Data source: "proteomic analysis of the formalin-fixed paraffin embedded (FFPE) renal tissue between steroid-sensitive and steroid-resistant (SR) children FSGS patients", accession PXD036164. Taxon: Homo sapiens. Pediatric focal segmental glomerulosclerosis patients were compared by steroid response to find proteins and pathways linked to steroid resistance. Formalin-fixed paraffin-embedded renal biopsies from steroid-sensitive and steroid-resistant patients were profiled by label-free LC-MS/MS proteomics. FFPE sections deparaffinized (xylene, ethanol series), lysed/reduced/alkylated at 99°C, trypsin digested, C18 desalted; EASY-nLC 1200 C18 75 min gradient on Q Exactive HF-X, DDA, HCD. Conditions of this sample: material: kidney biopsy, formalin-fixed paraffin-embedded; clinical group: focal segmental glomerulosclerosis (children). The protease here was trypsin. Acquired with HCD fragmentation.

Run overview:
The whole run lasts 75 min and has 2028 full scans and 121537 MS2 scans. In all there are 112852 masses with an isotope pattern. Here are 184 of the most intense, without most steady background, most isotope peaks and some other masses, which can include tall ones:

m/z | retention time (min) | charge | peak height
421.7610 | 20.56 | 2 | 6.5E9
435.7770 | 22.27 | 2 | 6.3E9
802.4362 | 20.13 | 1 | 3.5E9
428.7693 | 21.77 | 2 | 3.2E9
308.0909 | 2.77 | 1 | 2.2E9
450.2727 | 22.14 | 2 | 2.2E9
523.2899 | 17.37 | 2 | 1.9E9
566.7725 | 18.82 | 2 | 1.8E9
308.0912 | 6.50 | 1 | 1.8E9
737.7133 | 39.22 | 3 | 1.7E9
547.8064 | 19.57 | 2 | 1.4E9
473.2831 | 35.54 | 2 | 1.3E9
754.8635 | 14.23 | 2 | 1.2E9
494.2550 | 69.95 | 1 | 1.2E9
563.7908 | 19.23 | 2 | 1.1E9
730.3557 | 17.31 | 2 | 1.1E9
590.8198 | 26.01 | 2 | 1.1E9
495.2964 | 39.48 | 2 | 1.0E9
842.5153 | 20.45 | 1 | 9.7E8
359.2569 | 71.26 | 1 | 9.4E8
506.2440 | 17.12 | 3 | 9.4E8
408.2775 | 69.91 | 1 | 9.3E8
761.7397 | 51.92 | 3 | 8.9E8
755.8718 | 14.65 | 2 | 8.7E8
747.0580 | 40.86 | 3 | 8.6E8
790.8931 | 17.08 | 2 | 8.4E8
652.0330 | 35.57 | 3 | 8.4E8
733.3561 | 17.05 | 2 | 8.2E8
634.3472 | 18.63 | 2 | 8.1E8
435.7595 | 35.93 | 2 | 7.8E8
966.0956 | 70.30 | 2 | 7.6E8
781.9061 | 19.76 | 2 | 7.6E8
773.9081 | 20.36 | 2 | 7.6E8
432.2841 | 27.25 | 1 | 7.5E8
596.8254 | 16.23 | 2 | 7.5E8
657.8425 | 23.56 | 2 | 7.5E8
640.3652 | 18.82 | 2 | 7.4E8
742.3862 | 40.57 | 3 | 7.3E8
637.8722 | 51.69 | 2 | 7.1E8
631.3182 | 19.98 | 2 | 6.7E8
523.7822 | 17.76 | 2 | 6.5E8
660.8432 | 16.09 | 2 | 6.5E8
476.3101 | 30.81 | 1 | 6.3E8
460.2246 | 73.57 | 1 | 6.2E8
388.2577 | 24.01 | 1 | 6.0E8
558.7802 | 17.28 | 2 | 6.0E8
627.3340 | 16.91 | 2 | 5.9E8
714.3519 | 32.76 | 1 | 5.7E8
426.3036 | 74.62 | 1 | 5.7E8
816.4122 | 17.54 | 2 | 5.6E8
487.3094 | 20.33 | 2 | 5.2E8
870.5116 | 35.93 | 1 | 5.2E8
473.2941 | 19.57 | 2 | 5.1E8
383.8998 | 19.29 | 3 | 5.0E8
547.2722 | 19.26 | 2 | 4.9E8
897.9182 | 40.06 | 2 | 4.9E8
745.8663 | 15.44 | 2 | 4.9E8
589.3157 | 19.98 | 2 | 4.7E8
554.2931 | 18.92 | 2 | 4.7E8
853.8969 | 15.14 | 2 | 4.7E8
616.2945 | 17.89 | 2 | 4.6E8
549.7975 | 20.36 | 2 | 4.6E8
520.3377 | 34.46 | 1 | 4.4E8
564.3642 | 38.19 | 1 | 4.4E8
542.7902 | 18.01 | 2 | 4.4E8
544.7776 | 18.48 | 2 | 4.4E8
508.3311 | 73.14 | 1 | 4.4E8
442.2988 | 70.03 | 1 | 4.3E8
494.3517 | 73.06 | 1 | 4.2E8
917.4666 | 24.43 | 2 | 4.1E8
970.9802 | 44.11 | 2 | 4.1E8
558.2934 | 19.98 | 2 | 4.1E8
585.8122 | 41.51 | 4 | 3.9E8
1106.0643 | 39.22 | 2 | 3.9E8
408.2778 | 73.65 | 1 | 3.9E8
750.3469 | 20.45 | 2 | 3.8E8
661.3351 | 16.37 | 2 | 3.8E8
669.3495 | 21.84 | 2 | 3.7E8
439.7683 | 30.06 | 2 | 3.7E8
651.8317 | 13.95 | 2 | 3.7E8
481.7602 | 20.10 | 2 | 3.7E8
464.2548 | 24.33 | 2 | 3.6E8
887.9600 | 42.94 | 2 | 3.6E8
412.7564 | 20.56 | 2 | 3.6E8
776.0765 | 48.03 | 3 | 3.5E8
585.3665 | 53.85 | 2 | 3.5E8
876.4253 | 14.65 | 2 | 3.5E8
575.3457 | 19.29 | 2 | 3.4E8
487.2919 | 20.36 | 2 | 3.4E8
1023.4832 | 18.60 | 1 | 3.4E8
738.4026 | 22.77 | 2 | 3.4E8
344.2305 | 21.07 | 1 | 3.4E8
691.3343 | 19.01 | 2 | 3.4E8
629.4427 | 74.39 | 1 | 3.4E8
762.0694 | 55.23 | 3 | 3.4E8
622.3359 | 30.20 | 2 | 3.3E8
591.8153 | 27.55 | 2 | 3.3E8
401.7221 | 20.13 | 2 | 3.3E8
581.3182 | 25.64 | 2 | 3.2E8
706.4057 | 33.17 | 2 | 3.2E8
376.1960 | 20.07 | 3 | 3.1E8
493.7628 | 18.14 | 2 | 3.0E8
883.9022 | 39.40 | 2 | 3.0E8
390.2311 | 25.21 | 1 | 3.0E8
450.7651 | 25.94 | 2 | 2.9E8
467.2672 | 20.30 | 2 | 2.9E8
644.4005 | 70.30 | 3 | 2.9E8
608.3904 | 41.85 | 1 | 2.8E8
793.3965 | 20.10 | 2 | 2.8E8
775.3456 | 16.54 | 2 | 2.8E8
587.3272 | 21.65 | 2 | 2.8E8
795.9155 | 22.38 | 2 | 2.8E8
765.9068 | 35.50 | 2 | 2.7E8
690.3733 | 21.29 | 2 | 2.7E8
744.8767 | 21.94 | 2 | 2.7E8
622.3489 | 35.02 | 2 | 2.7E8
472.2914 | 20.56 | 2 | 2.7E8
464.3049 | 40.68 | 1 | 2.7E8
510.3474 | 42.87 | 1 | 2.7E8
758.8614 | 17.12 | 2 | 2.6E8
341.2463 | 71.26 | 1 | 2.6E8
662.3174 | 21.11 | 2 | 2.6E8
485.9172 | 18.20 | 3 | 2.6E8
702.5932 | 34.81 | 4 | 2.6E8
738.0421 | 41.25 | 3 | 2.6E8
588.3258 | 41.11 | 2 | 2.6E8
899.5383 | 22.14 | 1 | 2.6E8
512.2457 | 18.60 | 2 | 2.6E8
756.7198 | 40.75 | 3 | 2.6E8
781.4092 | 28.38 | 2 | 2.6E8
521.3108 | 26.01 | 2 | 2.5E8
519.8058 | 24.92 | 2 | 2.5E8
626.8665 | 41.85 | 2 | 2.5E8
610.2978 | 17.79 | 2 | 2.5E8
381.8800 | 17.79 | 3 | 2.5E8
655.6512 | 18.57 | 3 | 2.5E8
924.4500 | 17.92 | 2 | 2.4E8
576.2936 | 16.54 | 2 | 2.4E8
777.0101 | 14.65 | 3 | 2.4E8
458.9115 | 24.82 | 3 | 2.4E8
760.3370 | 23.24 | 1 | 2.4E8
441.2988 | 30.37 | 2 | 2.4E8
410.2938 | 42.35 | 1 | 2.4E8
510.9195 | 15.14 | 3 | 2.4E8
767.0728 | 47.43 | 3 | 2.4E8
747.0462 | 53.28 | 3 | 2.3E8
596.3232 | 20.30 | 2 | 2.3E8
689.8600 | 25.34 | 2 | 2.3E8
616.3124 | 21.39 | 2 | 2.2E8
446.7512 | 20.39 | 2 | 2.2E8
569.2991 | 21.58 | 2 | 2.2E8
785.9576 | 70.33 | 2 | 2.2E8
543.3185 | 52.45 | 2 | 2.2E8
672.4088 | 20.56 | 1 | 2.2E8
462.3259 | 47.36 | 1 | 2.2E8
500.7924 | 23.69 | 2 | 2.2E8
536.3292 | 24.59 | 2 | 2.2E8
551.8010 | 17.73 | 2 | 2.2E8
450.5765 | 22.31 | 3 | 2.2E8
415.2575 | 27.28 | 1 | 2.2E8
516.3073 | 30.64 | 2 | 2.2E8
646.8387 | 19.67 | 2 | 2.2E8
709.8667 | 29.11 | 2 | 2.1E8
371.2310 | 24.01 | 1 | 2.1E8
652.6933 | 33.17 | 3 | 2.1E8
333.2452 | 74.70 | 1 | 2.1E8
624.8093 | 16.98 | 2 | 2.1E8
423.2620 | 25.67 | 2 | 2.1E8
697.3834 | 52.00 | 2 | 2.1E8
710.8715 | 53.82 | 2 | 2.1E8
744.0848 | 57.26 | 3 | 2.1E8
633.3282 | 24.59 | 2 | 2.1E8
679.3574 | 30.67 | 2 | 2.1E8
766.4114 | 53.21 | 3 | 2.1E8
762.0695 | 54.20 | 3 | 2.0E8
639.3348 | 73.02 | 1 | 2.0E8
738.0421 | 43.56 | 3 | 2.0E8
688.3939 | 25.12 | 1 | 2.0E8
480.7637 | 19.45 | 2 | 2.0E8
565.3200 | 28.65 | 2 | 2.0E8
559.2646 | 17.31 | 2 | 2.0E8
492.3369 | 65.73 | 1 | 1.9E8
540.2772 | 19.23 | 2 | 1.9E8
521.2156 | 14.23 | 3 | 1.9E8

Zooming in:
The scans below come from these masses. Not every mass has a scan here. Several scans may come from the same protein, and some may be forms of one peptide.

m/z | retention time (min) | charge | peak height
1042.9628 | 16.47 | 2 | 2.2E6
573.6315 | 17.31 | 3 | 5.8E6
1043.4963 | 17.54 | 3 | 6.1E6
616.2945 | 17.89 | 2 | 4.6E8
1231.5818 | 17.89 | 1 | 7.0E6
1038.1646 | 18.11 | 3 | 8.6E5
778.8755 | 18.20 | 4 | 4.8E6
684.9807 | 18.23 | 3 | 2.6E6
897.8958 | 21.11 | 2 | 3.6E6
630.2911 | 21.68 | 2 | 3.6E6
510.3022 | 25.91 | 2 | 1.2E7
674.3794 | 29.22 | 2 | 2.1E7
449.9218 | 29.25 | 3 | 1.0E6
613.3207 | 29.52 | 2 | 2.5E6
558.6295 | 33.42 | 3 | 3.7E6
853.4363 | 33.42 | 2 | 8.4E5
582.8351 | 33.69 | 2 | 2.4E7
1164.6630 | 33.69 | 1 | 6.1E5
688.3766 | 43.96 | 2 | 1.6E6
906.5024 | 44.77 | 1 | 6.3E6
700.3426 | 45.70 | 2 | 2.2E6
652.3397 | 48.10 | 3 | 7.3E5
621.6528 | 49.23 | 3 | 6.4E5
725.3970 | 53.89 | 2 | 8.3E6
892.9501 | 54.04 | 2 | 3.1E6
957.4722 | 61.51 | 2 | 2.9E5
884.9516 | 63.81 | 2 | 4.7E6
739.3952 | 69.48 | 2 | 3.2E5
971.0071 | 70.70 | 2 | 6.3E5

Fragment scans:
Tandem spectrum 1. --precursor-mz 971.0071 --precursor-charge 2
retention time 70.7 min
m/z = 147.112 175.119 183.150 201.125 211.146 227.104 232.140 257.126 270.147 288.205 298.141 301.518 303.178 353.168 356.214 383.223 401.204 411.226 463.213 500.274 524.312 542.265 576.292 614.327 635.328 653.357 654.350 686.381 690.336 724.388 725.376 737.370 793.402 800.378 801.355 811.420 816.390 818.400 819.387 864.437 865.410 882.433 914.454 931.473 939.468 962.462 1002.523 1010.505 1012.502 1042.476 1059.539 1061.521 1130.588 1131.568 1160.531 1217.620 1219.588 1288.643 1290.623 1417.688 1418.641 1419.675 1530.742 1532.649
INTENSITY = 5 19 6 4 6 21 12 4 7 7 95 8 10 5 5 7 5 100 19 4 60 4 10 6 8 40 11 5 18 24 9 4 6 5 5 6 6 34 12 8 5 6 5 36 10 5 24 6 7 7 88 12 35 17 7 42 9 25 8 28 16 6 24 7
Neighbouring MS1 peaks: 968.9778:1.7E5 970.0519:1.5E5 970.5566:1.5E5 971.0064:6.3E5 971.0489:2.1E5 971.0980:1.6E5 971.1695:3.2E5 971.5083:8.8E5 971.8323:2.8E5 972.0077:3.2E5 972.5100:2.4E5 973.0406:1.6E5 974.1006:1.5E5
Fragment matches:
y1 +R 175.119
y2 +G 232.140
y3 +A 303.178
y4 +C[+57.0215] 463.213
y5 +L 576.292
y6 +N 690.336
y7 +Q 818.400
y8 +I 931.473
y9 +A 1002.523
y10 +G 1059.539
y11 +A 1130.588
y12 +S 1217.620
y13 +A 1288.643
y14 +E 1417.688
y15 +L 1530.742
b2 +[+27.9949]-TP 227.104
b3 +A 298.141
b4 +I 411.226
b5 +L 524.312
b6 +E 653.357
b7 +A 724.388
b8 +S 811.420
b10 +AG 939.468
b11 +A 1010.505
y7-NH3 801.355
y8-NH3 914.454
b6-H2O 635.328
b8-H2O 793.402
b9-H2O 864.437
a3 270.147
internal LEAS 401.204
Likeliest peptide: [+27.9949]-TPAILEASAGAIQNLC[+57.0215]AGR
Confidence: probable
Next best: n/a
Source protein: Catenin delta-1 (CTNND1, O60716)

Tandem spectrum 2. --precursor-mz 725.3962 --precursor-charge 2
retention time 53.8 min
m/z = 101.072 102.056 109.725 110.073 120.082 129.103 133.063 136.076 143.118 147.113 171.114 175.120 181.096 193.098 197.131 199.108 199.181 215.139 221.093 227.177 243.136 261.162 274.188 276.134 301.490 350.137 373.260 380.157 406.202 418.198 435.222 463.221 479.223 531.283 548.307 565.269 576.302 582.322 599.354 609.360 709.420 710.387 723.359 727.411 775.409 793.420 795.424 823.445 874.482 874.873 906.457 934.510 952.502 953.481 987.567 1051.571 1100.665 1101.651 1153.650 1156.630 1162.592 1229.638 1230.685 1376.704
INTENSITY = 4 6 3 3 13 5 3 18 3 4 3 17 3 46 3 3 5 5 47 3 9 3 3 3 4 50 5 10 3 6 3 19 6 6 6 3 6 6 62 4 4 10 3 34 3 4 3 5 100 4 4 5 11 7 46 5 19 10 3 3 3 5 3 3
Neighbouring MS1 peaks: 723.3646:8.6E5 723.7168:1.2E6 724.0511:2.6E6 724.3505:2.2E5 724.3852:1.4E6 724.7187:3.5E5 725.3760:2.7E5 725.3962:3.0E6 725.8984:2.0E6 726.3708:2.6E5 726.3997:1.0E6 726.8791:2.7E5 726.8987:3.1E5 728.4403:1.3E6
Fragment matches:
y1 +R 175.120
y2 +V 274.188
y3 +V 373.260
y5 +PE 599.354
y6 +Q 727.411
y7 +F 874.482
y8 +L 987.567
b2 +GY 221.093
b3 +E 350.137
b4 +L 463.221
b5 +L 576.302
y5-NH3 582.322
y6-NH3 710.387
a2 193.098
a5 548.307
internal LL-CO 199.181
internal EL-CO 215.139
internal LL 227.177
internal EL 243.136
internal LF 261.162
internal FQ 276.134
internal YEL 406.202
imm(Q) 101.072
imm(E) 102.056
imm(F) 120.082
imm(Y) 136.076
Likeliest peptide: GYELLFQPEVVR
Confidence: confident
Next best: n/a
Source protein: Catenin delta-1 (CTNND1, O60716)

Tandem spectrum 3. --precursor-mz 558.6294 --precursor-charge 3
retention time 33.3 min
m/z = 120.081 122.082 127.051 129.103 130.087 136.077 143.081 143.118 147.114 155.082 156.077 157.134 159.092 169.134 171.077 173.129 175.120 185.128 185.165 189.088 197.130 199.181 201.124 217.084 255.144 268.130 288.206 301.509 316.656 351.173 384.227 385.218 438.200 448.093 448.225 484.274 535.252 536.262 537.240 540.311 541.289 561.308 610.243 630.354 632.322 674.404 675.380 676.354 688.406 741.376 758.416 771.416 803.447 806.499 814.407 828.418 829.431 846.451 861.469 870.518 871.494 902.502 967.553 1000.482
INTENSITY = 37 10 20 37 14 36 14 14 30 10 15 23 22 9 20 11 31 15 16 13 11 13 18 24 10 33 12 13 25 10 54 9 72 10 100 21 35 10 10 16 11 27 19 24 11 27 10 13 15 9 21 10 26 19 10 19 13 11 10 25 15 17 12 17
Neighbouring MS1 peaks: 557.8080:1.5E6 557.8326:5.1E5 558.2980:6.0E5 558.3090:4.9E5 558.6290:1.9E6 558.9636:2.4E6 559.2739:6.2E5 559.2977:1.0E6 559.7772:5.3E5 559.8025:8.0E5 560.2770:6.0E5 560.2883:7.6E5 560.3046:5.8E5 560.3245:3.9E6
Fragment matches:
y1 +K 147.114
y3 +GM[+15.9949] 351.173
y4 +P 448.225
y5 +L 561.308
y6 +I 674.404
y8 +PV 870.518
y9 +P 967.553
b7 610.243
b11 1000.482
y1-H2O 129.103
y1-NH3 130.087
y4-CH4SO 384.227
internal P[+15.9949]GP 268.130
internal P[+15.9949]GPP[+15.9949]G 438.200
internal P[+15.9949]GPP[+15.9949]GP 535.252
Likeliest peptide: GDP[+15.9949]GPP[+15.9949]GPPPVILPGM[+15.9949]K
Confidence: possible
Next best: GDP[+15.9949]GPP[+15.9949]GPPPVILP[+15.9949]GMK (unlikely)
Source protein: Collagen alpha-2(IV) chain (COL4A2, P08572), if the peptide is right

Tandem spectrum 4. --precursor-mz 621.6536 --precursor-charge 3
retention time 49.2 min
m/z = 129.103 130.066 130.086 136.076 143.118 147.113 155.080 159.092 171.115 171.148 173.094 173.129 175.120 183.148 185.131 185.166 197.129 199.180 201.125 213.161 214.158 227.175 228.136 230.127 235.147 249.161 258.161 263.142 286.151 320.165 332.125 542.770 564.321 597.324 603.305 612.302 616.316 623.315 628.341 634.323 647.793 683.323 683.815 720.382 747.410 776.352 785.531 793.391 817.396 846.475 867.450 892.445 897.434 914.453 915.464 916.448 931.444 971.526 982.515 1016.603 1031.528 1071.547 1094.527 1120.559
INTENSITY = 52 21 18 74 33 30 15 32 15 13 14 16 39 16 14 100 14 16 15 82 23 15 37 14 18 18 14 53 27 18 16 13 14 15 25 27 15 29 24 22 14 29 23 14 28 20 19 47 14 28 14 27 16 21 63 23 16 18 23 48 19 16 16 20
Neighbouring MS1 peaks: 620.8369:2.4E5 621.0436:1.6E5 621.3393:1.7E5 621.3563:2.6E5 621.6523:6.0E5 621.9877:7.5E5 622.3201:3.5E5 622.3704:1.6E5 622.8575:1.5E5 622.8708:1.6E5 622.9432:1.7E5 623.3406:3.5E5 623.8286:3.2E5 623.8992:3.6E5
Fragment matches:
y1 +K 147.113
y7 931.444
y8 +Y 1094.527
y10++ +AE 647.793
y11++ +A 683.323
y12++ +W 776.352
b2 +VL 213.161
y1-H2O 129.103
y1-NH3 130.086
y7-CH4SO 867.450
a2 185.166
imm(Y) 136.076
imm(W) 159.092
Likeliest peptide: VLVWAAEYSHWM[+15.9949]NIK
Confidence: confident
Next best: n/a
Source protein: UDP-glucuronosyltransferase 2B7 (UGT2B7, P16662)

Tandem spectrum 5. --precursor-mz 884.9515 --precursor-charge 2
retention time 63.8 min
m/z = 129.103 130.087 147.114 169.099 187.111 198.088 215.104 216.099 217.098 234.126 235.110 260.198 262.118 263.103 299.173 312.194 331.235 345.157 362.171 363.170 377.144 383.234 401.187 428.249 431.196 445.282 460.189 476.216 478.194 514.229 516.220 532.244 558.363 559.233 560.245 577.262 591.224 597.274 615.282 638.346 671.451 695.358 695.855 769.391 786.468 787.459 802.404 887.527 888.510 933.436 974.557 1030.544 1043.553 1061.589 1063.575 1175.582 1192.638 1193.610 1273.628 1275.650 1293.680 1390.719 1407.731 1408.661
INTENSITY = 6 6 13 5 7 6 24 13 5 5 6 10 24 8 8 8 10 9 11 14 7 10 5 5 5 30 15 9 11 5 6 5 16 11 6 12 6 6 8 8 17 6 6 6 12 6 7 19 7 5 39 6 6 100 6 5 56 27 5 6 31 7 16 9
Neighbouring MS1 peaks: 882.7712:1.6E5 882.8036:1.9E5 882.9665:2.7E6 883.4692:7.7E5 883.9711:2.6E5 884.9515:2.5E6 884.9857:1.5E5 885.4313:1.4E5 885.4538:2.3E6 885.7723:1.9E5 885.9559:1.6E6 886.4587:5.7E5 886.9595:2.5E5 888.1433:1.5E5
Fragment matches:
y1 +K 147.114
y2 +L 260.198
y3 +A 331.235
y4 +N 445.282
y5 +L 558.363
y6 +L 671.451
y7 +D 786.468
y8 +T 887.527
y9 +S 974.557
y10 +S 1061.589
y11 +M 1192.638
y12 +T 1293.680
y13 +N 1407.731
b2 +VD 215.104
b3 +F 362.171
b4 +N 476.216
b5 +T 577.262
y1-H2O 129.103
y1-NH3 130.087
y4-NH3 428.249
y11-NH3 1175.582
y12-H2O 1275.650
y12-H2O++ 638.346
y13-NH3 1390.719
y13-H2O++ 695.358
y13-NH3++ 695.855
y14-NH3++ 769.391
b5-NH3 560.245
a2 187.111
internal NT-H2O 198.088
internal NT 216.099
internal FN-CO 234.126
internal DF-CO 235.110
internal FN 262.118
internal DF 263.103
internal LNA 299.173
internal FNT-H2O 345.157
internal FNT 363.170
internal DFNT 478.194
Likeliest peptide: VDFNTMSSTDLLNALK
Confidence: confident
Next best: n/a
Source protein: UDP-glucuronosyltransferase 2B7 (UGT2B7, P16662) (or a close relative)

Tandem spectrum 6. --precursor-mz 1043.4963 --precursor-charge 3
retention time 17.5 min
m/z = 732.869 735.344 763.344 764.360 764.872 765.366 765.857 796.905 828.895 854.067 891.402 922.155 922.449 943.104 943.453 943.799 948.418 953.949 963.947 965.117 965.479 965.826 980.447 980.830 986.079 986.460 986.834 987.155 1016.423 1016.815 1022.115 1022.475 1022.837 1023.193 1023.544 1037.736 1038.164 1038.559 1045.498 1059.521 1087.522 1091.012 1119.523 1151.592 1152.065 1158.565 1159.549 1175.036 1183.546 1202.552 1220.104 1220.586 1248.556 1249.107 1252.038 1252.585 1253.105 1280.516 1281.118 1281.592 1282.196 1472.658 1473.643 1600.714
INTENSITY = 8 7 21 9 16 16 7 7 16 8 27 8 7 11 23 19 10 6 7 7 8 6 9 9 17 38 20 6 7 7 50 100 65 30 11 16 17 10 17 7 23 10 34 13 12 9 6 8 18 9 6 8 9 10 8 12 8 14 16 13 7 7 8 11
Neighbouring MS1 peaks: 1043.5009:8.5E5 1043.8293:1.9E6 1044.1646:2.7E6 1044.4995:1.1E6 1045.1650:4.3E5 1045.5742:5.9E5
Fragment matches:
y12 1202.552
y15++ +P[+15.9949]GR 764.872
y17++ +GA 828.895
y22++ 1091.012
y23++ +G 1119.523
y24++ +Q 1183.546
b8 763.344
b9 +Q 891.402
b10 +G 948.418
b12 +PI 1158.565
b15 +GQE 1472.658
b16++ +G 765.366
b17 +A 1600.714
b20++ +P[+15.9949]GR 963.947
y15-CH4SO++ 732.869
y24-NH3++ 1175.036
b27-H2O++ 1281.592
a8 735.344
Likeliest peptide: GDEGPIGHQGPIGQEGAP[+15.9949]GRP[+15.9949]GSP[+15.9949]GLP[+15.9949]GM[+15.9949]P[+15.9949]GR
Confidence: possible
Next best: n/a
Source protein: Collagen alpha-2(IV) chain (COL4A2, P08572), if the peptide is right

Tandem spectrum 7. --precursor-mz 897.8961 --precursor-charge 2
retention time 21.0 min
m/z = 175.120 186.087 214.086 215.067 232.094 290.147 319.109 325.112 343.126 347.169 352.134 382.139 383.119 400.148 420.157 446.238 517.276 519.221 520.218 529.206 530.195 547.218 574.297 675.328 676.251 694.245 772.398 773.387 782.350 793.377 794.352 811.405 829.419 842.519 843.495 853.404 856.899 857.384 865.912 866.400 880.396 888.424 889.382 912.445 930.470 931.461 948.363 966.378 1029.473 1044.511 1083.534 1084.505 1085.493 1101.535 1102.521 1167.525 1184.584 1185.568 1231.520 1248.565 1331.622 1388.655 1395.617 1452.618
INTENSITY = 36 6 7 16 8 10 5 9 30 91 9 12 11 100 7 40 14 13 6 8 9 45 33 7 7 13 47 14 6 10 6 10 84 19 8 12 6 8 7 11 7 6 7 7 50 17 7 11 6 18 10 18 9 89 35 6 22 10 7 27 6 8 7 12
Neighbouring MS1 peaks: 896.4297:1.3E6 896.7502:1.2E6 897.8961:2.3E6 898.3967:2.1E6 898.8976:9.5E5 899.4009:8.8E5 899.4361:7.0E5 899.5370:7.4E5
Fragment matches:
y1 +R 175.120
y2 +D 290.147
y3 +G 347.169
y4 +V 446.238
y5 +A 517.276
y6 +G 574.297
y8 +PT 772.398
y9 +G 829.419
y10 +T 930.470
y11 +N 1044.511
y12 +G 1101.535
y13 +M[+15.9949] 1248.565
b2 +[+27.9949]-GE 215.067
b3 +Q 343.126
b4 +G 400.148
b5 +F 547.218
y9-H2O 811.405
y12-NH3 1084.505
y15-CH4SO 1388.655
y16-NH3++ 782.350
b3-H2O 325.112
b4-H2O 382.139
b4-NH3 383.119
b5-H2O 529.206
b5-NH3 530.195
b9-H2O 948.363
a5 519.221
precursor-NH3++ 889.382
internal QG 186.087
internal M[+15.9949]GN 319.109
internal GFM[+15.9949] 352.134
internal M[+15.9949]GNT 420.157
Likeliest peptide: [+27.9949]-GEQGFM[+15.9949]GNTGPTGAVGDR
Confidence: likely
Next best: n/a
Source protein: Collagen alpha-2(IV) chain (COL4A2, P08572), if the peptide is right

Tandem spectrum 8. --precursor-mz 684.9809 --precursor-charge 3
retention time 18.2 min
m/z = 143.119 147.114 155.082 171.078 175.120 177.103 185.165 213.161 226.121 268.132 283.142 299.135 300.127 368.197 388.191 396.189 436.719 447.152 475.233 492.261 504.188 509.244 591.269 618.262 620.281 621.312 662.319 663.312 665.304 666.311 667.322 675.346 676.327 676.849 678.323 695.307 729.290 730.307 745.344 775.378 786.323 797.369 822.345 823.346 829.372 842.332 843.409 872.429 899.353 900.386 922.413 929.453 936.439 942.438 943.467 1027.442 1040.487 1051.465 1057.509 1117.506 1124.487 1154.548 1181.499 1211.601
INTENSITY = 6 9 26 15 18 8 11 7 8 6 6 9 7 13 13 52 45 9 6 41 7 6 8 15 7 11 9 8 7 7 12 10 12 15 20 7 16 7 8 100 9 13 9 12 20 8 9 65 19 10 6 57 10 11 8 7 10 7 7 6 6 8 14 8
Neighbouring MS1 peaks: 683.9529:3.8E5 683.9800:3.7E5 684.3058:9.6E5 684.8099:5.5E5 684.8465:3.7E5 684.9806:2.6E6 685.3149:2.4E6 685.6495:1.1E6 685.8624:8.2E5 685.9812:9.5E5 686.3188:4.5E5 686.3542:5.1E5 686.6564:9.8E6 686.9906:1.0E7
Fragment matches:
y1 +R 175.120
y4 +P[+15.9949]GF 492.261
y6 +GE 678.323
y7 +P 775.378
y7++ 388.191
y8 +P 872.429
y8++ 436.719
y9 +G 929.453
y10 +Q 1057.509
y11 +P 1154.548
y12 +G 1211.601
y16++ 829.372
b2 +GP 155.082
b3 +P[+15.9949] 268.132
b5 +GA 396.189
b6 +P[+15.9949] 509.244
b8 +GE 695.307
b9 +M[+15.9949] 842.332
b10 +G 899.353
b12 +PQ 1124.487
b13 +G 1181.499
y4-NH3 475.233
y10-NH3 1040.487
y16-CH4SO++ 797.369
a5 368.197
internal P[+15.9949]G 171.078
internal PQ 226.121
internal GPQ 283.142
internal GAP[+15.9949]G 299.135
Likeliest peptide: GPP[+15.9949]GAP[+15.9949]GEM[+15.9949]GPQGPPGEP[+15.9949]GFR
Confidence: likely
Next best: n/a
Source protein: Collagen alpha-2(IV) chain (COL4A2, P08572), if the peptide is right

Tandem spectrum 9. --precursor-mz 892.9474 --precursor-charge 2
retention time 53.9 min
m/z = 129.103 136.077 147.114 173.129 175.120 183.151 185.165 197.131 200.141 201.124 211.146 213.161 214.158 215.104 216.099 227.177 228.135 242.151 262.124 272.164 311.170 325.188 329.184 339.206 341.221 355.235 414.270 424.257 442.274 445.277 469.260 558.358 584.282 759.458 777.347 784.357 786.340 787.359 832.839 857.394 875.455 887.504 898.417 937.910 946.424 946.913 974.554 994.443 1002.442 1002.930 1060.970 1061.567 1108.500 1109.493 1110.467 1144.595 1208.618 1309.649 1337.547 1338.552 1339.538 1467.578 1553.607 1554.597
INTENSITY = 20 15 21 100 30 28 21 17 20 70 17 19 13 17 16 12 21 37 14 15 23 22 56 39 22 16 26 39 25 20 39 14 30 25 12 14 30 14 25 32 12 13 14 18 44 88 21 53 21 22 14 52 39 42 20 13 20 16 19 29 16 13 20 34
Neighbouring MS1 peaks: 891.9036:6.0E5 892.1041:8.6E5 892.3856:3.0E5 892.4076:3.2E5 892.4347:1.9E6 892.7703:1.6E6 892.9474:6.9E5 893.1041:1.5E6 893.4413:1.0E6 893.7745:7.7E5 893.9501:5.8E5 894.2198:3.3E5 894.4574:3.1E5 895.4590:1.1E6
Against scan 5, the neutral mass is about 15.99 Da heavier. The peaks in common include that scan's b2, y1, y4, y5, y9 and y10. Moved by the same mass: scan 5's y11 to 1208.618, y12 to 1309.649.
Fragment matches:
y1 +K 147.114
y4 +NAL 445.277
y5 +L 558.358
y8 +TDL 887.504
y9 +S 974.554
y10 +S 1061.567
y11 +M[+15.9949] 1208.618
y12 +T 1309.649
b2 +VD 215.104
y1-H2O 129.103
Likeliest peptide: VDFNTM[+15.9949]SSTDLLNALK
Confidence: probable
Next best: n/a
Source protein: UDP-glucuronosyltransferase 2B7 (UGT2B7, P16662) (or a close relative)
Looks chimeric with: TVAGIIVEPIQSEGGDNHASDDFFR/3 at m/z 892.10, with y1 175.120, b2 201.124, b4 329.184, y4 584.282, y6 786.340, y8 994.443, y12 1337.547

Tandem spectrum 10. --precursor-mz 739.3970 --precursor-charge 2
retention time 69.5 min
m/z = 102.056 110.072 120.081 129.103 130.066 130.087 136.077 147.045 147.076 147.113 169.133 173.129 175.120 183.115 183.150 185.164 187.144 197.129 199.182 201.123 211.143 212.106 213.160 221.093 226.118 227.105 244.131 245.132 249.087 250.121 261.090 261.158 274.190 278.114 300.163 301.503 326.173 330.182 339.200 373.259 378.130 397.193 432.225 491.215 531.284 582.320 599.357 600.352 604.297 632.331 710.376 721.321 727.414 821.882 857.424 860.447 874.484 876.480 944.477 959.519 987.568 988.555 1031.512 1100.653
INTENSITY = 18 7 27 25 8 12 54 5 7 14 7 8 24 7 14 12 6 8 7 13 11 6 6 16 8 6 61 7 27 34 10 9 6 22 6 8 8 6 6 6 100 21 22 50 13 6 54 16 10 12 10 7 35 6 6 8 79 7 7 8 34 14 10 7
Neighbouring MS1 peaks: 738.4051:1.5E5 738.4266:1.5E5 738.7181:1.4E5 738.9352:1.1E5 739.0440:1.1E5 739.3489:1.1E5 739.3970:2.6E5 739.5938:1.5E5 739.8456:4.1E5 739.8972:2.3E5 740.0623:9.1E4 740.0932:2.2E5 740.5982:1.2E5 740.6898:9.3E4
Compared with scan 2, this peptide measures about 28.00 Da heavier. Shared peaks include scan 2's y1, y2, y3, y5, y6, y7 and y8. Shifted by that mass: scan 2's b2 to 249.087, b3 to 378.130, b4 to 491.215, b5 to 604.297.
Fragment matches:
y1 +R 175.120
y2 +V 274.190
y3 +V 373.259
y5 +PE 599.357
y6 +Q 727.414
y7 +F 874.484
y8 +L 987.568
y9 +L 1100.653
b2 +[+27.9949]-GY 249.087
b3 +E 378.130
b4 +L 491.215
b5 +L 604.297
y5-NH3 582.320
y6-NH3 710.376
a2 221.093
internal QP 226.118
internal PE 227.105
internal PEV 326.173
imm(E) 102.056
imm(F) 120.081
imm(Y) 136.077
Likeliest peptide: [+27.9949]-GYELLFQPEVVR
Confidence: probable
Next best: n/a
Source protein: Catenin delta-1 (CTNND1, O60716)

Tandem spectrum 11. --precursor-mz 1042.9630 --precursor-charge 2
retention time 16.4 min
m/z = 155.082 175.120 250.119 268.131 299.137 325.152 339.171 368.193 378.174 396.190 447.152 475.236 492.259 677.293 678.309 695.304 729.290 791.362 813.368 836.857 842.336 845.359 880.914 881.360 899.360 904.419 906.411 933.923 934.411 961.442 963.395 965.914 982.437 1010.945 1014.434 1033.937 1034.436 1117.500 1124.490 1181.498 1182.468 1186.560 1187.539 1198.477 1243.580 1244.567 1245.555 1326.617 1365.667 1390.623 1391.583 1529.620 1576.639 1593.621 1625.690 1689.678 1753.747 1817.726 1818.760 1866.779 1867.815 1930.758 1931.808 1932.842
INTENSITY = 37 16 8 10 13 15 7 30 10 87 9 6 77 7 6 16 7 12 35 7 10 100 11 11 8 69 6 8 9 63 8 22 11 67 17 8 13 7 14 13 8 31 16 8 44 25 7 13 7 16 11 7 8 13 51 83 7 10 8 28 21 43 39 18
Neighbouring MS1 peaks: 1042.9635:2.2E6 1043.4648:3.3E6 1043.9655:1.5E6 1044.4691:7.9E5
Fragment matches:
y1 +R 175.120
y4 +P[+15.9949]GF 492.259
y6 +GE 678.309
y7 +P[+15.9949] 791.362
y8 +P[+15.9949] 904.419
y9 +G 961.442
y11 +PQ 1186.560
y12 +G 1243.580
y13 +M[+15.9949] 1390.623
y16++ +P[+15.9949]GE 845.359
y19++ +P[+15.9949]GA 965.914
y20++ +P 1014.434
b2 +GP 155.082
b3 +P[+15.9949] 268.131
b4 +G 325.152
b5 +A 396.190
b8 +P[+15.9949]GE 695.304
b9 +M[+15.9949] 842.336
b10 +G 899.360
b12 +PQ 1124.490
b13 +G 1181.498
y4-NH3 475.236
y13-CH4SO 1326.617
y16-CH4SO++ 813.368
y16-NH3++ 836.857
y19-CH4SO++ 933.923
b3-H2O 250.119
b5-H2O 378.174
b8-H2O 677.293
b10-H2O 881.360
b13-CH4SO 1117.500
b18-NH3 1689.678
a5 368.193
precursor-H2O++ 1033.937
precursor-NH3++ 1034.436
internal QGP[+15.9949] 299.137
internal PP[+15.9949]GA 339.171
Likeliest peptide: GPP[+15.9949]GAP[+15.9949]GEM[+15.9949]GPQGP[+15.9949]P[+15.9949]GEP[+15.9949]GFR
Confidence: likely
Next best: n/a
Source protein: Collagen alpha-2(IV) chain (COL4A2, P08572), if the peptide is right

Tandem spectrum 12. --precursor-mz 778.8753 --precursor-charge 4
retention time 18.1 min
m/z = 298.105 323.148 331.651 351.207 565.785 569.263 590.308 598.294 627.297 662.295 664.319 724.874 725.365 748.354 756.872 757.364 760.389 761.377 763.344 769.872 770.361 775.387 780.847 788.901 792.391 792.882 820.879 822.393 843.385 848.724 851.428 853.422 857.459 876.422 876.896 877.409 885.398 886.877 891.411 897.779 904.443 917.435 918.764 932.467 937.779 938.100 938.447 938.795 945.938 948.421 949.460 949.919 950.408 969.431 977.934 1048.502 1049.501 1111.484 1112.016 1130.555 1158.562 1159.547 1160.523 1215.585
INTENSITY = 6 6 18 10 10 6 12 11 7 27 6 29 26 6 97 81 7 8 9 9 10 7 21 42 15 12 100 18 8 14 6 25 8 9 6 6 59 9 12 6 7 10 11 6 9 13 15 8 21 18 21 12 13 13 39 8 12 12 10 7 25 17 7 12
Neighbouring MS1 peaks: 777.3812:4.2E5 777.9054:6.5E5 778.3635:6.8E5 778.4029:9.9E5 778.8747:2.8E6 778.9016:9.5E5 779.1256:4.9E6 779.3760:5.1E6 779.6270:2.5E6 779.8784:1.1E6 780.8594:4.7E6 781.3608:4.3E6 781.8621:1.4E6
Fragment matches:
y6 662.295
y6++ 331.651
y7 +L 775.387
y15++ 756.872
y16++ +A 792.391
y17++ +G 820.879
y19++ +QE 949.460
y26+++ 848.724
y29+++ +GPI 937.779
b6 569.263
b8 +GH 763.344
b9 +Q 891.411
b10 +G 948.421
b12 +PI 1158.562
b13 +G 1215.585
y6-CH4SO 598.294
y15-CH4SO++ 724.874
y15-NH3++ 748.354
y16-CH4SO++ 760.389
y17-CH4SO++ 788.901
y18-H2O++ 876.422
y20-NH3++ 969.431
b19-H2O++ 876.896
b19-NH3++ 877.409
b25-H2O++ 1160.523
internal GHQ 323.148
internal PIGHQG 590.308
Likeliest peptide: GDEGPIGHQGPIGQEGAP[+15.9949]GRPGSP[+15.9949]GLP[+15.9949]GM[+15.9949]P[+15.9949]GR
Confidence: unlikely
Next best: GDEGPIGHQGPIGQEGAP[+15.9949]GRP[+15.9949]GSPGLP[+15.9949]GM[+15.9949]P[+15.9949]GR (unlikely); GDEGPIGHQGPIGQEGAPGRP[+15.9949]GSP[+15.9949]GLP[+15.9949]GM[+15.9949]P[+15.9949]GR (unlikely)
Source protein: Collagen alpha-2(IV) chain (COL4A2, P08572), if the peptide is right

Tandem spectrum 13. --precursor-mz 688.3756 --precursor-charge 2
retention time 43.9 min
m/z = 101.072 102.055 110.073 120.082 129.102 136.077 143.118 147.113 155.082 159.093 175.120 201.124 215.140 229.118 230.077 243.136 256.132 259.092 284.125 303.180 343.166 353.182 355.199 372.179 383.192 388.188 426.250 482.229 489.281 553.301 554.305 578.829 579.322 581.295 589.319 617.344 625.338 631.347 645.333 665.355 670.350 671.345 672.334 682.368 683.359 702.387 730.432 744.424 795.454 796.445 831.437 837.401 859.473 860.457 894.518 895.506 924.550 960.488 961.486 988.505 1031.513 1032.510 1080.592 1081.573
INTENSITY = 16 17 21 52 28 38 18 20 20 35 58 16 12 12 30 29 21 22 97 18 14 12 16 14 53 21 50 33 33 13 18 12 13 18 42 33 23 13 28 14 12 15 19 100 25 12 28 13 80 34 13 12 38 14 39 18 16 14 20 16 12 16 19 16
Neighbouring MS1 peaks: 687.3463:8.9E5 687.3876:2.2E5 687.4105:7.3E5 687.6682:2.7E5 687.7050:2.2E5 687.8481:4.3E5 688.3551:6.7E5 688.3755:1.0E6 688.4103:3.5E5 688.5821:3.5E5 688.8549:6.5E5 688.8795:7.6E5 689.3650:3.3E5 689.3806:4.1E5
Fragment matches:
y1 +R 175.120
y4 +PGP 426.250
y5 +Q 554.305
y6 +A 625.338
y7 +G 682.368
y8 +L 795.454
y9 +V 894.518
y11 +GE 1080.592
y12++ +P 589.319
b4 353.182
b5 +E 482.229
b6 +V 581.295
a6 553.301
internal PGE 284.125
internal PGEV 383.192
imm(Q) 101.072
imm(E) 102.055
Likeliest peptide: [+27.9949]-GLPGEVLGAQPGPR
Confidence: probable
Next best: n/a
Source protein: Collagen alpha-2(IV) chain (COL4A2, P08572)

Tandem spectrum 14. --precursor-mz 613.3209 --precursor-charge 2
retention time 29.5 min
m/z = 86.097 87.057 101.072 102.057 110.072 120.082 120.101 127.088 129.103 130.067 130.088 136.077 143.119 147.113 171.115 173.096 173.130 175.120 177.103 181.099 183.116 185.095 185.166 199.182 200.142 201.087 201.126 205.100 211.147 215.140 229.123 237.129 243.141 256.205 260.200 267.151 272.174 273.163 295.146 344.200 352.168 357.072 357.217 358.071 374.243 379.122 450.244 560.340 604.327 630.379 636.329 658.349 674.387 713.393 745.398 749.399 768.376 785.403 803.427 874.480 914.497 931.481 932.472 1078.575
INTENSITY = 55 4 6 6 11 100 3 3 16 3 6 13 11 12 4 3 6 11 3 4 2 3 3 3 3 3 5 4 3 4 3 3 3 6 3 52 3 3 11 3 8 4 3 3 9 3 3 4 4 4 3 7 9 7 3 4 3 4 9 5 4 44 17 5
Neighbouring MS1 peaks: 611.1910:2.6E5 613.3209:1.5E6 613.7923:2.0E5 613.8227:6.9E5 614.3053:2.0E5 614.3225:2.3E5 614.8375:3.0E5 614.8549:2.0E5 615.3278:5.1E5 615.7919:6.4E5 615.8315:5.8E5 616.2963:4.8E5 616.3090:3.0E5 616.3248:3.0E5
Fragment matches:
y1 +K 147.113
y2 +L 260.200
y3 +N 374.243
y5 +SV 560.340
y6 +N 674.387
y7 +E 803.427
y8 +A 874.480
y9 +G 931.481
y10 +F 1078.575
b2 +FF 295.146
b3 +G 352.168
y1-H2O 129.103
y1-NH3 130.088
y3-NH3 357.217
y7-H2O 785.403
a2 267.151
internal FG-CO 177.103
internal AE 201.087
internal FG 205.100
imm(L/I) 86.097
imm(N) 87.057
imm(E) 102.057
imm(F) 120.082
Likeliest peptide: FFGAENSVNLK
Confidence: confident
Next best: n/a
Source protein: Phytanoyl-CoA dioxygenase, peroxisomal (PHYH, O14832)

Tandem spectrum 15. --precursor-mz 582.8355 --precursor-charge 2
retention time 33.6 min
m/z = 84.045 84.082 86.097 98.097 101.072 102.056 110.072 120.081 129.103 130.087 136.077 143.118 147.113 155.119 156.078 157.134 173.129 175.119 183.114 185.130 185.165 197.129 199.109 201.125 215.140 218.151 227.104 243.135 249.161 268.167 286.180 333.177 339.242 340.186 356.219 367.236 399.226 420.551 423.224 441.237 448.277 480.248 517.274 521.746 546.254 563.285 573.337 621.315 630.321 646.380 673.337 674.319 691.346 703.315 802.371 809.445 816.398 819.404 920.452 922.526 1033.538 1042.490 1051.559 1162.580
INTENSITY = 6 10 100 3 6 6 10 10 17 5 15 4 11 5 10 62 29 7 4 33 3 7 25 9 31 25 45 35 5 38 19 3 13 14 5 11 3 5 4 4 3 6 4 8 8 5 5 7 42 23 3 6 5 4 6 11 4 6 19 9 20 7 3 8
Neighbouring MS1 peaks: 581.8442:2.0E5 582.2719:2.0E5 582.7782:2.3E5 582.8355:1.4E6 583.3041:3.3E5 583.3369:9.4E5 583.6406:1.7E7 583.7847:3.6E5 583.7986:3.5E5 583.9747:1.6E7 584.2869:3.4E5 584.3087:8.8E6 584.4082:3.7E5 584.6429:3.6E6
Fragment matches:
y1 +K 147.113
y4 +SLT 448.277
y6 +PT 646.380
y7 +Y 809.445
y8 +I 922.526
y9 +E 1051.559
b2 +IE 243.135
b3 +I 356.219
y1-H2O 129.103
y1-NH3 130.087
a2 215.140
internal PTSL 399.226
imm(E-H2O) 84.045
imm(K-NH3) 84.082
imm(L/I) 86.097
imm(E) 102.056
imm(Y) 136.077
Likeliest peptide: IEIYPTSLTK
Confidence: confident
Next best: n/a
Source protein: UDP-glucuronosyltransferase 2B7 (UGT2B7, P16662)

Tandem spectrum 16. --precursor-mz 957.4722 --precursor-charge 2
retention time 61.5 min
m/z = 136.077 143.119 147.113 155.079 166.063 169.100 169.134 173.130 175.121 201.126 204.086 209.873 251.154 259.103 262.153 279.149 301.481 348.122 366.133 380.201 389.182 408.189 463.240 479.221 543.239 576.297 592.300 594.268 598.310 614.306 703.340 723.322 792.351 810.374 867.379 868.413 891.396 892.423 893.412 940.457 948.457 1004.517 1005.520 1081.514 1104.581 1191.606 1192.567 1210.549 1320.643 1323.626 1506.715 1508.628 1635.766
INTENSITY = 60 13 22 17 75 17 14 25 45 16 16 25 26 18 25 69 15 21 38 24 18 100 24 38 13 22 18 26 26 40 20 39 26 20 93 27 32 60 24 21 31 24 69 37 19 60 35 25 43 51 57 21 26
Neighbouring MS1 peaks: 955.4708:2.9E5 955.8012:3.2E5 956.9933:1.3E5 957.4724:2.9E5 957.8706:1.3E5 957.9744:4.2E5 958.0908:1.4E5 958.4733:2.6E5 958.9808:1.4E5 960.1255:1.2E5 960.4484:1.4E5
Fragment matches:
y1 +R 175.121
y5 576.297
y8 +TNT 892.423
y9 +L 1005.520
y10 +V 1104.581
y11 +S 1191.606
y12 +E 1320.643
y13 +W 1506.715
y14 +E 1635.766
b1 +[+27.9949]-H 166.063
b2 +I 279.149
b3 +E 408.189
b4 +W 594.268
b5 +E 723.322
b7-H2O 891.396
a2 251.154
precursor-H2O++ 948.457
Likeliest peptide: [+27.9949]-HIEWESVLTNTAGC[+57.0215]LR
Confidence: probable
Next best: n/a
Source protein: Catenin delta-1 (CTNND1, O60716)

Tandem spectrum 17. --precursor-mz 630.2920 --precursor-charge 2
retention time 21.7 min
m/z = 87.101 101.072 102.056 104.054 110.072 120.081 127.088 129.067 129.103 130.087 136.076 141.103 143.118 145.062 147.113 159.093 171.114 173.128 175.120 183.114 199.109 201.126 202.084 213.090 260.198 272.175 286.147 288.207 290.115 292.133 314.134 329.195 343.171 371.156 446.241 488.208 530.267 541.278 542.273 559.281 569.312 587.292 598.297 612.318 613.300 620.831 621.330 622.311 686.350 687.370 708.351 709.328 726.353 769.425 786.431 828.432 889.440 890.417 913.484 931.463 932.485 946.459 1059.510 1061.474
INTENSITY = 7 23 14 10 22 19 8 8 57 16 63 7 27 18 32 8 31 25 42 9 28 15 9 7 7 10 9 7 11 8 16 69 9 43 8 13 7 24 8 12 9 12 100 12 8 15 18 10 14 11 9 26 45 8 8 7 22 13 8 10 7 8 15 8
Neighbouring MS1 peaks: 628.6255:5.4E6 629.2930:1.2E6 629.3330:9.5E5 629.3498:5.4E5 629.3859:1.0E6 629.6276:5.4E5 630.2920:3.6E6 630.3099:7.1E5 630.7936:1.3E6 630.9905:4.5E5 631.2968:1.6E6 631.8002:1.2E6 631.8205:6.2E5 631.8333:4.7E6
Fragment matches:
y1 +R 175.120
y2 +P 272.175
y3 +G 329.195
y5 +PD 541.278
y6 +G 598.297
y7 +Q 726.353
y9 +GY 946.459
y10 +D 1061.474
b2 +[+27.9949]-GL 199.109
b3 +D 314.134
b4 +G 371.156
y7-H2O 708.351
y7-NH3 709.328
a2 171.114
a3 286.147
internal PD 213.090
internal YQ 292.133
imm(Q) 101.072
imm(Y) 136.076
Likeliest peptide: [+27.9949]-GLDGYQGPDGPR
Confidence: probable
Next best: n/a
Source protein: Collagen alpha-2(IV) chain (COL4A2, P08572)

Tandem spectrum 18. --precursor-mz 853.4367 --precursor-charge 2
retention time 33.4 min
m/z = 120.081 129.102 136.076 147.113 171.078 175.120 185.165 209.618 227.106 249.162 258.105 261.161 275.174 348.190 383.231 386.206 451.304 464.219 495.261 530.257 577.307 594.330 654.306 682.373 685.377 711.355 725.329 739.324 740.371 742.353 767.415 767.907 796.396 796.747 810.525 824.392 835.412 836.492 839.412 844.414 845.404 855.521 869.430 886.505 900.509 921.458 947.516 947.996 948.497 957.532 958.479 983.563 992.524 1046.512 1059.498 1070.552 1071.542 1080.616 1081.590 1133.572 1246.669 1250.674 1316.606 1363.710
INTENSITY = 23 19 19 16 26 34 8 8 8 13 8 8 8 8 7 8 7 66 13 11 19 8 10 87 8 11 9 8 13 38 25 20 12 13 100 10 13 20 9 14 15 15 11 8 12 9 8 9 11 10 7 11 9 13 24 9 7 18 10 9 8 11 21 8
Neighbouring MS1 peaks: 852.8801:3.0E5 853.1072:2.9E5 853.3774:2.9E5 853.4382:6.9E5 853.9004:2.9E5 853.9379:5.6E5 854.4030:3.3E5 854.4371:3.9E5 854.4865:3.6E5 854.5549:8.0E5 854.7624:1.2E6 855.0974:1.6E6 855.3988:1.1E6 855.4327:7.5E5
Fragment matches:
y1 +K 147.113
y4 +P[+15.9949]GM[+15.9949] 464.219
y5 +L 577.307
y8 +PVI 886.505
y9 +P 983.563
y10 +P 1080.616
y12 +P[+15.9949]G 1250.674
y13 +P[+15.9949] 1363.710
y13++ 682.373
y15++ +P[+15.9949]G 767.415
y1-H2O 129.102
a3 258.105
precursor-H2O++ 844.414
Likeliest peptide: GDP[+15.9949]GP[+15.9949]P[+15.9949]GPPPVILP[+15.9949]GM[+15.9949]K
Confidence: likely
Next best: n/a
Source protein: Collagen alpha-2(IV) chain (COL4A2, P08572), if the peptide is right

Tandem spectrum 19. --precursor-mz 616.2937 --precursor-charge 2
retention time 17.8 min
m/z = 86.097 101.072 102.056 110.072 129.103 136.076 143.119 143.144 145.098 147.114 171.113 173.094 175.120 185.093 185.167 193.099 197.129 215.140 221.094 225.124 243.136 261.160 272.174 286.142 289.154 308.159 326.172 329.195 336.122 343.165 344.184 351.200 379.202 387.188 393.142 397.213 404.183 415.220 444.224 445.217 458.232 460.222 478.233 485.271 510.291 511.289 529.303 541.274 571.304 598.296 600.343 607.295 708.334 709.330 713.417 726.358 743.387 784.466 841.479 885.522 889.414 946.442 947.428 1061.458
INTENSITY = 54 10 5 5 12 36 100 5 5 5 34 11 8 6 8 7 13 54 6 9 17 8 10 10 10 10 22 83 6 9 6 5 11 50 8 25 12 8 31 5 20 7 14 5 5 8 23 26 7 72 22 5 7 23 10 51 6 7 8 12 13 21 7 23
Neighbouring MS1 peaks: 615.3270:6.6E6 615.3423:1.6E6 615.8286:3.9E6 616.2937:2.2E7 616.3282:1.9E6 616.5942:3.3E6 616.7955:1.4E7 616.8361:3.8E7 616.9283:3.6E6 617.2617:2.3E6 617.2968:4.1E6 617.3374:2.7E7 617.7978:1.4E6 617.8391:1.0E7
Compared with scan 17, the neutral mass is about 28.00 Da lighter. The peaks in common include scan 17's y1, y2, y3, y5, y6, y7, y9 and y10. Moved by the same mass: that scan's b2 to 171.113, b3 to 286.142, b4 to 343.165.
Fragment matches:
y1 +R 175.120
y2 +P 272.174
y3 +G 329.195
y4 +D 444.224
y5 +P 541.274
y6 +G 598.296
y7 +Q 726.358
y8 +Y 889.414
y8++ 445.217
y9 +G 946.442
y10 +D 1061.458
b2 +GL 171.113
b3 +D 286.142
b4 +G 343.165
y7-H2O 708.334
y7-NH3 709.330
a2 143.119
precursor-H2O++ 607.295
internal GY-CO 193.099
internal GY 221.094
internal DGY 336.122
imm(L/I) 86.097
imm(Q) 101.072
imm(Y) 136.076
Likeliest peptide: GLDGYQGPDGPR
Confidence: confident
Next best: n/a
Source protein: Collagen alpha-2(IV) chain (COL4A2, P08572)

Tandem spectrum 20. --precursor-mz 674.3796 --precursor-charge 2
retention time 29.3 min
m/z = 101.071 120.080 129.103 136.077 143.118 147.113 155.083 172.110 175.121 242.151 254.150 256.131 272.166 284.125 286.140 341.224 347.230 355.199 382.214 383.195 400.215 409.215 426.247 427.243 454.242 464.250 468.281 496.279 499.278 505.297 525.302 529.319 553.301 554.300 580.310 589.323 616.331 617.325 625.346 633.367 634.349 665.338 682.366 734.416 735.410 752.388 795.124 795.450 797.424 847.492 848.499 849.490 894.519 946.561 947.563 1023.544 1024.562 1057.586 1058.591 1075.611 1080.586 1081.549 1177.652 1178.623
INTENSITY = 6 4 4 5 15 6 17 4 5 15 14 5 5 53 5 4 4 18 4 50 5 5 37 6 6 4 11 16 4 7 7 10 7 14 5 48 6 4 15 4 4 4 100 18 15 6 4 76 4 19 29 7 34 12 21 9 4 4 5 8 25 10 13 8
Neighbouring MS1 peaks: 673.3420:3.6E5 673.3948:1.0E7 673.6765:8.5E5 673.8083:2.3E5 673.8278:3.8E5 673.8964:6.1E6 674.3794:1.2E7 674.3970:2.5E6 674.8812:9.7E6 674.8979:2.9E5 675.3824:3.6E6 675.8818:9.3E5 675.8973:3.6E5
Compared with scan 13, the neutral mass is about 27.99 Da lighter. The peaks in common include scan 13's y4, y5, y6, y7, y8, y9, y11 and y12++. Moved by the same mass: that scan's b6 to 553.301.
Fragment matches:
y1 +R 175.121
y4 +PGP 426.247
y5 +Q 554.300
y6 +A 625.346
y7 +G 682.366
y8 +L 795.450
y9 +V 894.519
y11 +GE 1080.586
y12 +P 1177.652
y12++ 589.323
b6 553.301
y7-NH3 665.338
y12-H2O++ 580.310
a2 143.118
a6 525.302
internal PG 155.083
internal LGA 242.151
internal PGE 284.125
internal GEV 286.140
internal PGEV 383.195
internal PGEVL 496.279
imm(Q) 101.071
Likeliest peptide: GLPGEVLGAQPGPR
Confidence: confident
Next best: n/a
Source protein: Collagen alpha-2(IV) chain (COL4A2, P08572)
Looks chimeric with: GTIQVITQGTSLK/2 at m/z 673.39, with y1 147.113, y3 347.230, y5 505.297, y8 847.492, y9 946.561

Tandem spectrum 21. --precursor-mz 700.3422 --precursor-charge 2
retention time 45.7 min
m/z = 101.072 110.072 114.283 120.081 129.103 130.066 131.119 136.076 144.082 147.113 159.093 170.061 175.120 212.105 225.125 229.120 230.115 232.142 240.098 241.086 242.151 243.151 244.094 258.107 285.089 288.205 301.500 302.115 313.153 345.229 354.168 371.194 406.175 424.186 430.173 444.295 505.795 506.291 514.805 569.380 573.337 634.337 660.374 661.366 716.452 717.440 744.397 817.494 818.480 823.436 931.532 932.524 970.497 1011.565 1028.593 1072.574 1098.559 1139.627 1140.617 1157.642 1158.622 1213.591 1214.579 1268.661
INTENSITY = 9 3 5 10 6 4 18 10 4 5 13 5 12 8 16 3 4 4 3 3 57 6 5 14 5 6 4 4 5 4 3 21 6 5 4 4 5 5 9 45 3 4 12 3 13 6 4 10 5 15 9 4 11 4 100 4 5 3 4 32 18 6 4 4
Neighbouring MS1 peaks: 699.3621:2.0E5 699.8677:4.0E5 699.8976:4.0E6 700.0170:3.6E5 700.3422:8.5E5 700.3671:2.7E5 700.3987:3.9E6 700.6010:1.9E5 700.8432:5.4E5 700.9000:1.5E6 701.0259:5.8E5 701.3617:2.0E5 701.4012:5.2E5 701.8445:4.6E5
Fragment matches:
y1 +R 175.120
y2 +G 232.142
y3 +L 345.229
y4 +V 444.295
y5 +E 573.337
y6 +S 660.374
y7 +Y 823.436
y8 +F 970.497
y9 +Q 1098.559
y10 +D 1213.591
b2 +WD 302.115
b3 +Q 430.173
imm(Q) 101.072
imm(F) 120.081
imm(Y) 136.076
imm(W) 159.093
Likeliest peptide: WDQFYSEVLGR
Confidence: confident
Next best: n/a
Source protein: UDP-glucuronosyltransferase 2B7 (UGT2B7, P16662) (or a close relative)

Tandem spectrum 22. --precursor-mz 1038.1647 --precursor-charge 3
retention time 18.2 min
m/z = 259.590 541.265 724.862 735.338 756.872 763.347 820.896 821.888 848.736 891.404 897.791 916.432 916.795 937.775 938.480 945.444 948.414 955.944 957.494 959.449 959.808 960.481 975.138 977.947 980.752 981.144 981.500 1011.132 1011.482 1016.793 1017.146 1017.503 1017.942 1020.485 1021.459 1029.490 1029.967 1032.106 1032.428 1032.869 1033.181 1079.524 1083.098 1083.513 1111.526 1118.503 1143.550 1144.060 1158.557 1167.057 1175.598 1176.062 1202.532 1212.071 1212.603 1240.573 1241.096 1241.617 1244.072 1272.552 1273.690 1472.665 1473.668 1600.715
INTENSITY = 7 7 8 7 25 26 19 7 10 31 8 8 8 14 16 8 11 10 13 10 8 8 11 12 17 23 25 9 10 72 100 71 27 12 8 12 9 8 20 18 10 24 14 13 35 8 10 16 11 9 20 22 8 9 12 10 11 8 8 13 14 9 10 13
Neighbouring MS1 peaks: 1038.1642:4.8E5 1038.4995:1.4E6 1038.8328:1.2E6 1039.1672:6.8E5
Fragment matches:
y9 945.444
y12 +P[+15.9949]GS 1202.532
y15++ +PGR 756.872
y17++ +GA 820.896
y20++ +GQE 977.947
y23++ +GPI 1111.526
y25++ +HQ 1244.072
b8 763.347
b9 +Q 891.404
b10 +G 948.414
b12 +PI 1158.557
b15 +GQE 1472.665
b17 +GA 1600.715
b20++ +PGR 955.944
y15-CH4SO++ 724.862
y23-CH4SO++ 1079.524
y24-NH3++ 1167.057
a8 735.338
b15 isotope 1473.668
Likeliest peptide: GDEGPIGHQGPIGQEGAPGRP[+15.9949]GSP[+15.9949]GLP[+15.9949]GM[+15.9949]P[+15.9949]GR
Confidence: unlikely
Next best: n/a
Source protein: Collagen alpha-2(IV) chain (COL4A2, P08572), if the peptide is right

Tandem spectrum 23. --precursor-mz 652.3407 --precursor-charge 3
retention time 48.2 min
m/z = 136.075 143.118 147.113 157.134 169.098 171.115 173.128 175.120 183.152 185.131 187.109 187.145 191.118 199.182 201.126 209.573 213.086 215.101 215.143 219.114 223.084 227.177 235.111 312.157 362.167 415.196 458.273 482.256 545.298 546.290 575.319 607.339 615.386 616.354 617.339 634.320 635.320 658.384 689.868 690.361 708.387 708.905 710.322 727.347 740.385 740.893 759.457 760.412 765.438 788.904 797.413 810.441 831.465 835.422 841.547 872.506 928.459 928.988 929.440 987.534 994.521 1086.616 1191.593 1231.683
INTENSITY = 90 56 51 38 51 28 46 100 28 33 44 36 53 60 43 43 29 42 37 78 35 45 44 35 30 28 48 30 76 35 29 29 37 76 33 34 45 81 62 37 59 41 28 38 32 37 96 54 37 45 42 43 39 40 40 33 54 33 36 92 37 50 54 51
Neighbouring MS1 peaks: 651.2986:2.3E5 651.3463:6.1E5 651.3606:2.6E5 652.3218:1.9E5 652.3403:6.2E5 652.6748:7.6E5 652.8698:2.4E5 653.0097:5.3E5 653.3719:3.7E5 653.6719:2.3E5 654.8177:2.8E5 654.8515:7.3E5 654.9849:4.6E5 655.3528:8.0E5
Compared with scan 9, the neutral mass is about 170.12 Da heavier. Shared peaks include scan 9's b2. Shifted by that mass: that scan's y4 to 615.386 (y5 here), y10 to 1231.683 (y11 here).
Fragment matches:
y1 +R 175.120
y5 615.386
y7 +LL 841.547
y11 1231.683
y11++ 616.354
y12++ +M[+15.9949] 689.868
y13++ +T 740.385
y14++ +N 797.413
y16++ +DF 928.459
b2 +VD 215.101
b3 +F 362.167
y11-H2O++ 607.339
y13-CH4SO++ 708.387
y14-NH3++ 788.904
a2 187.109
y13++ isotope 740.893
Likeliest peptide: VDFNTM[+15.9949]SSTDLLNALK[+14.0157]R
Confidence: probable
Next best: n/a
Source protein: UDP-glucuronosyltransferase 2B7 (UGT2B7, P16662)

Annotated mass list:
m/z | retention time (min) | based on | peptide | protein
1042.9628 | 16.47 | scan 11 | GPP[+15.9949]GAP[+15.9949]GEM[+15.9949]GPQGP[+15.9949]P[+15.9949]GEP[+15.9949]GFR (uncertain) | COL4A2, if the peptide is right
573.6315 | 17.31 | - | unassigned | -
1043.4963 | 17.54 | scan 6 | GDEGPIGHQGPIGQEGAP[+15.9949]GRP[+15.9949]GSP[+15.9949]GLP[+15.9949]GM[+15.9949]P[+15.9949]GR (only a guess) | COL4A2, if the peptide is right
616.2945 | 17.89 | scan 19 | GLDGYQGPDGPR | COL4A2
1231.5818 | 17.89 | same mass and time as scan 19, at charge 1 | GLDGYQGPDGPR | COL4A2
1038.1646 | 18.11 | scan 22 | GDEGPIGHQGPIGQEGAPGRP[+15.9949]GSP[+15.9949]GLP[+15.9949]GM[+15.9949]P[+15.9949]GR (only a guess) | COL4A2, if the peptide is right
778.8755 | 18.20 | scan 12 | GDEGPIGHQGPIGQEGAP[+15.9949]GRPGSP[+15.9949]GLP[+15.9949]GM[+15.9949]P[+15.9949]GR (only a guess) | COL4A2, if the peptide is right
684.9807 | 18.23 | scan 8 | GPP[+15.9949]GAP[+15.9949]GEM[+15.9949]GPQGPPGEP[+15.9949]GFR (uncertain) | COL4A2, if the peptide is right
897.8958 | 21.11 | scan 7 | [+27.9949]-GEQGFM[+15.9949]GNTGPTGAVGDR (uncertain) | COL4A2, if the peptide is right
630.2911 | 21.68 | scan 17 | [+27.9949]-GLDGYQGPDGPR | COL4A2
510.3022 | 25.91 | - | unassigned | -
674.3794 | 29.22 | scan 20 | GLPGEVLGAQPGPR | COL4A2
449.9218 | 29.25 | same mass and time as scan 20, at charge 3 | GLPGEVLGAQPGPR | COL4A2
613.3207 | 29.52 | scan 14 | FFGAENSVNLK | PHYH
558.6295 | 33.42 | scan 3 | GDP[+15.9949]GPP[+15.9949]GPPPVILPGM[+15.9949]K (only a guess) | COL4A2, if the peptide is right
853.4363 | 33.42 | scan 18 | GDP[+15.9949]GP[+15.9949]P[+15.9949]GPPPVILP[+15.9949]GM[+15.9949]K (uncertain) | COL4A2, if the peptide is right
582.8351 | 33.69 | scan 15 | IEIYPTSLTK | UGT2B7
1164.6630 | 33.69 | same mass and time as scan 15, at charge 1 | IEIYPTSLTK | UGT2B7
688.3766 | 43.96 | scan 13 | [+27.9949]-GLPGEVLGAQPGPR | COL4A2
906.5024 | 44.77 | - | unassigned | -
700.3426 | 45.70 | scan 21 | WDQFYSEVLGR | UGT2B7 (or a close relative)
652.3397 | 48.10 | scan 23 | VDFNTM[+15.9949]SSTDLLNALK[+14.0157]R | UGT2B7
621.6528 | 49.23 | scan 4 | VLVWAAEYSHWM[+15.9949]NIK | UGT2B7
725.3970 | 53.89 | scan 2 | GYELLFQPEVVR | CTNND1
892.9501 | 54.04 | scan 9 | VDFNTM[+15.9949]SSTDLLNALK | UGT2B7 (or a close relative)
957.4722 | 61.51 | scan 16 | [+27.9949]-HIEWESVLTNTAGC[+57.0215]LR | CTNND1
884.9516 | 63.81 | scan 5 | VDFNTMSSTDLLNALK | UGT2B7 (or a close relative)
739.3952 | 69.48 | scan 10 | [+27.9949]-GYELLFQPEVVR | CTNND1
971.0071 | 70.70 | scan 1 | [+27.9949]-TPAILEASAGAIQNLC[+57.0215]AGR | CTNND1

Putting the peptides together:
- Scans 1, 2, 10 and 16: 3 peptides of Catenin delta-1 (CTNND1, O60716). These scans cover residues 520-535, 655-666 and 677-695 of its 968 residues.
- Scans 4, 5, 9, 15, 21 and 23: 5 peptides of UDP-glucuronosyltransferase 2B7 (UGT2B7, P16662). These scans cover residues 26-40, 74-83, 232-242 and 415-431 of its 529 residues. 2 of the peptides could also come from a close relative.
- Scans 13, 17, 19 and 20: 2 peptides of Collagen alpha-2(IV) chain (COL4A2, P08572). These scans cover residues 323-334 and 771-784 of its 1712 residues. Scans 3, 6, 7, 8, 11, 12, 18 and 22 may belong here too.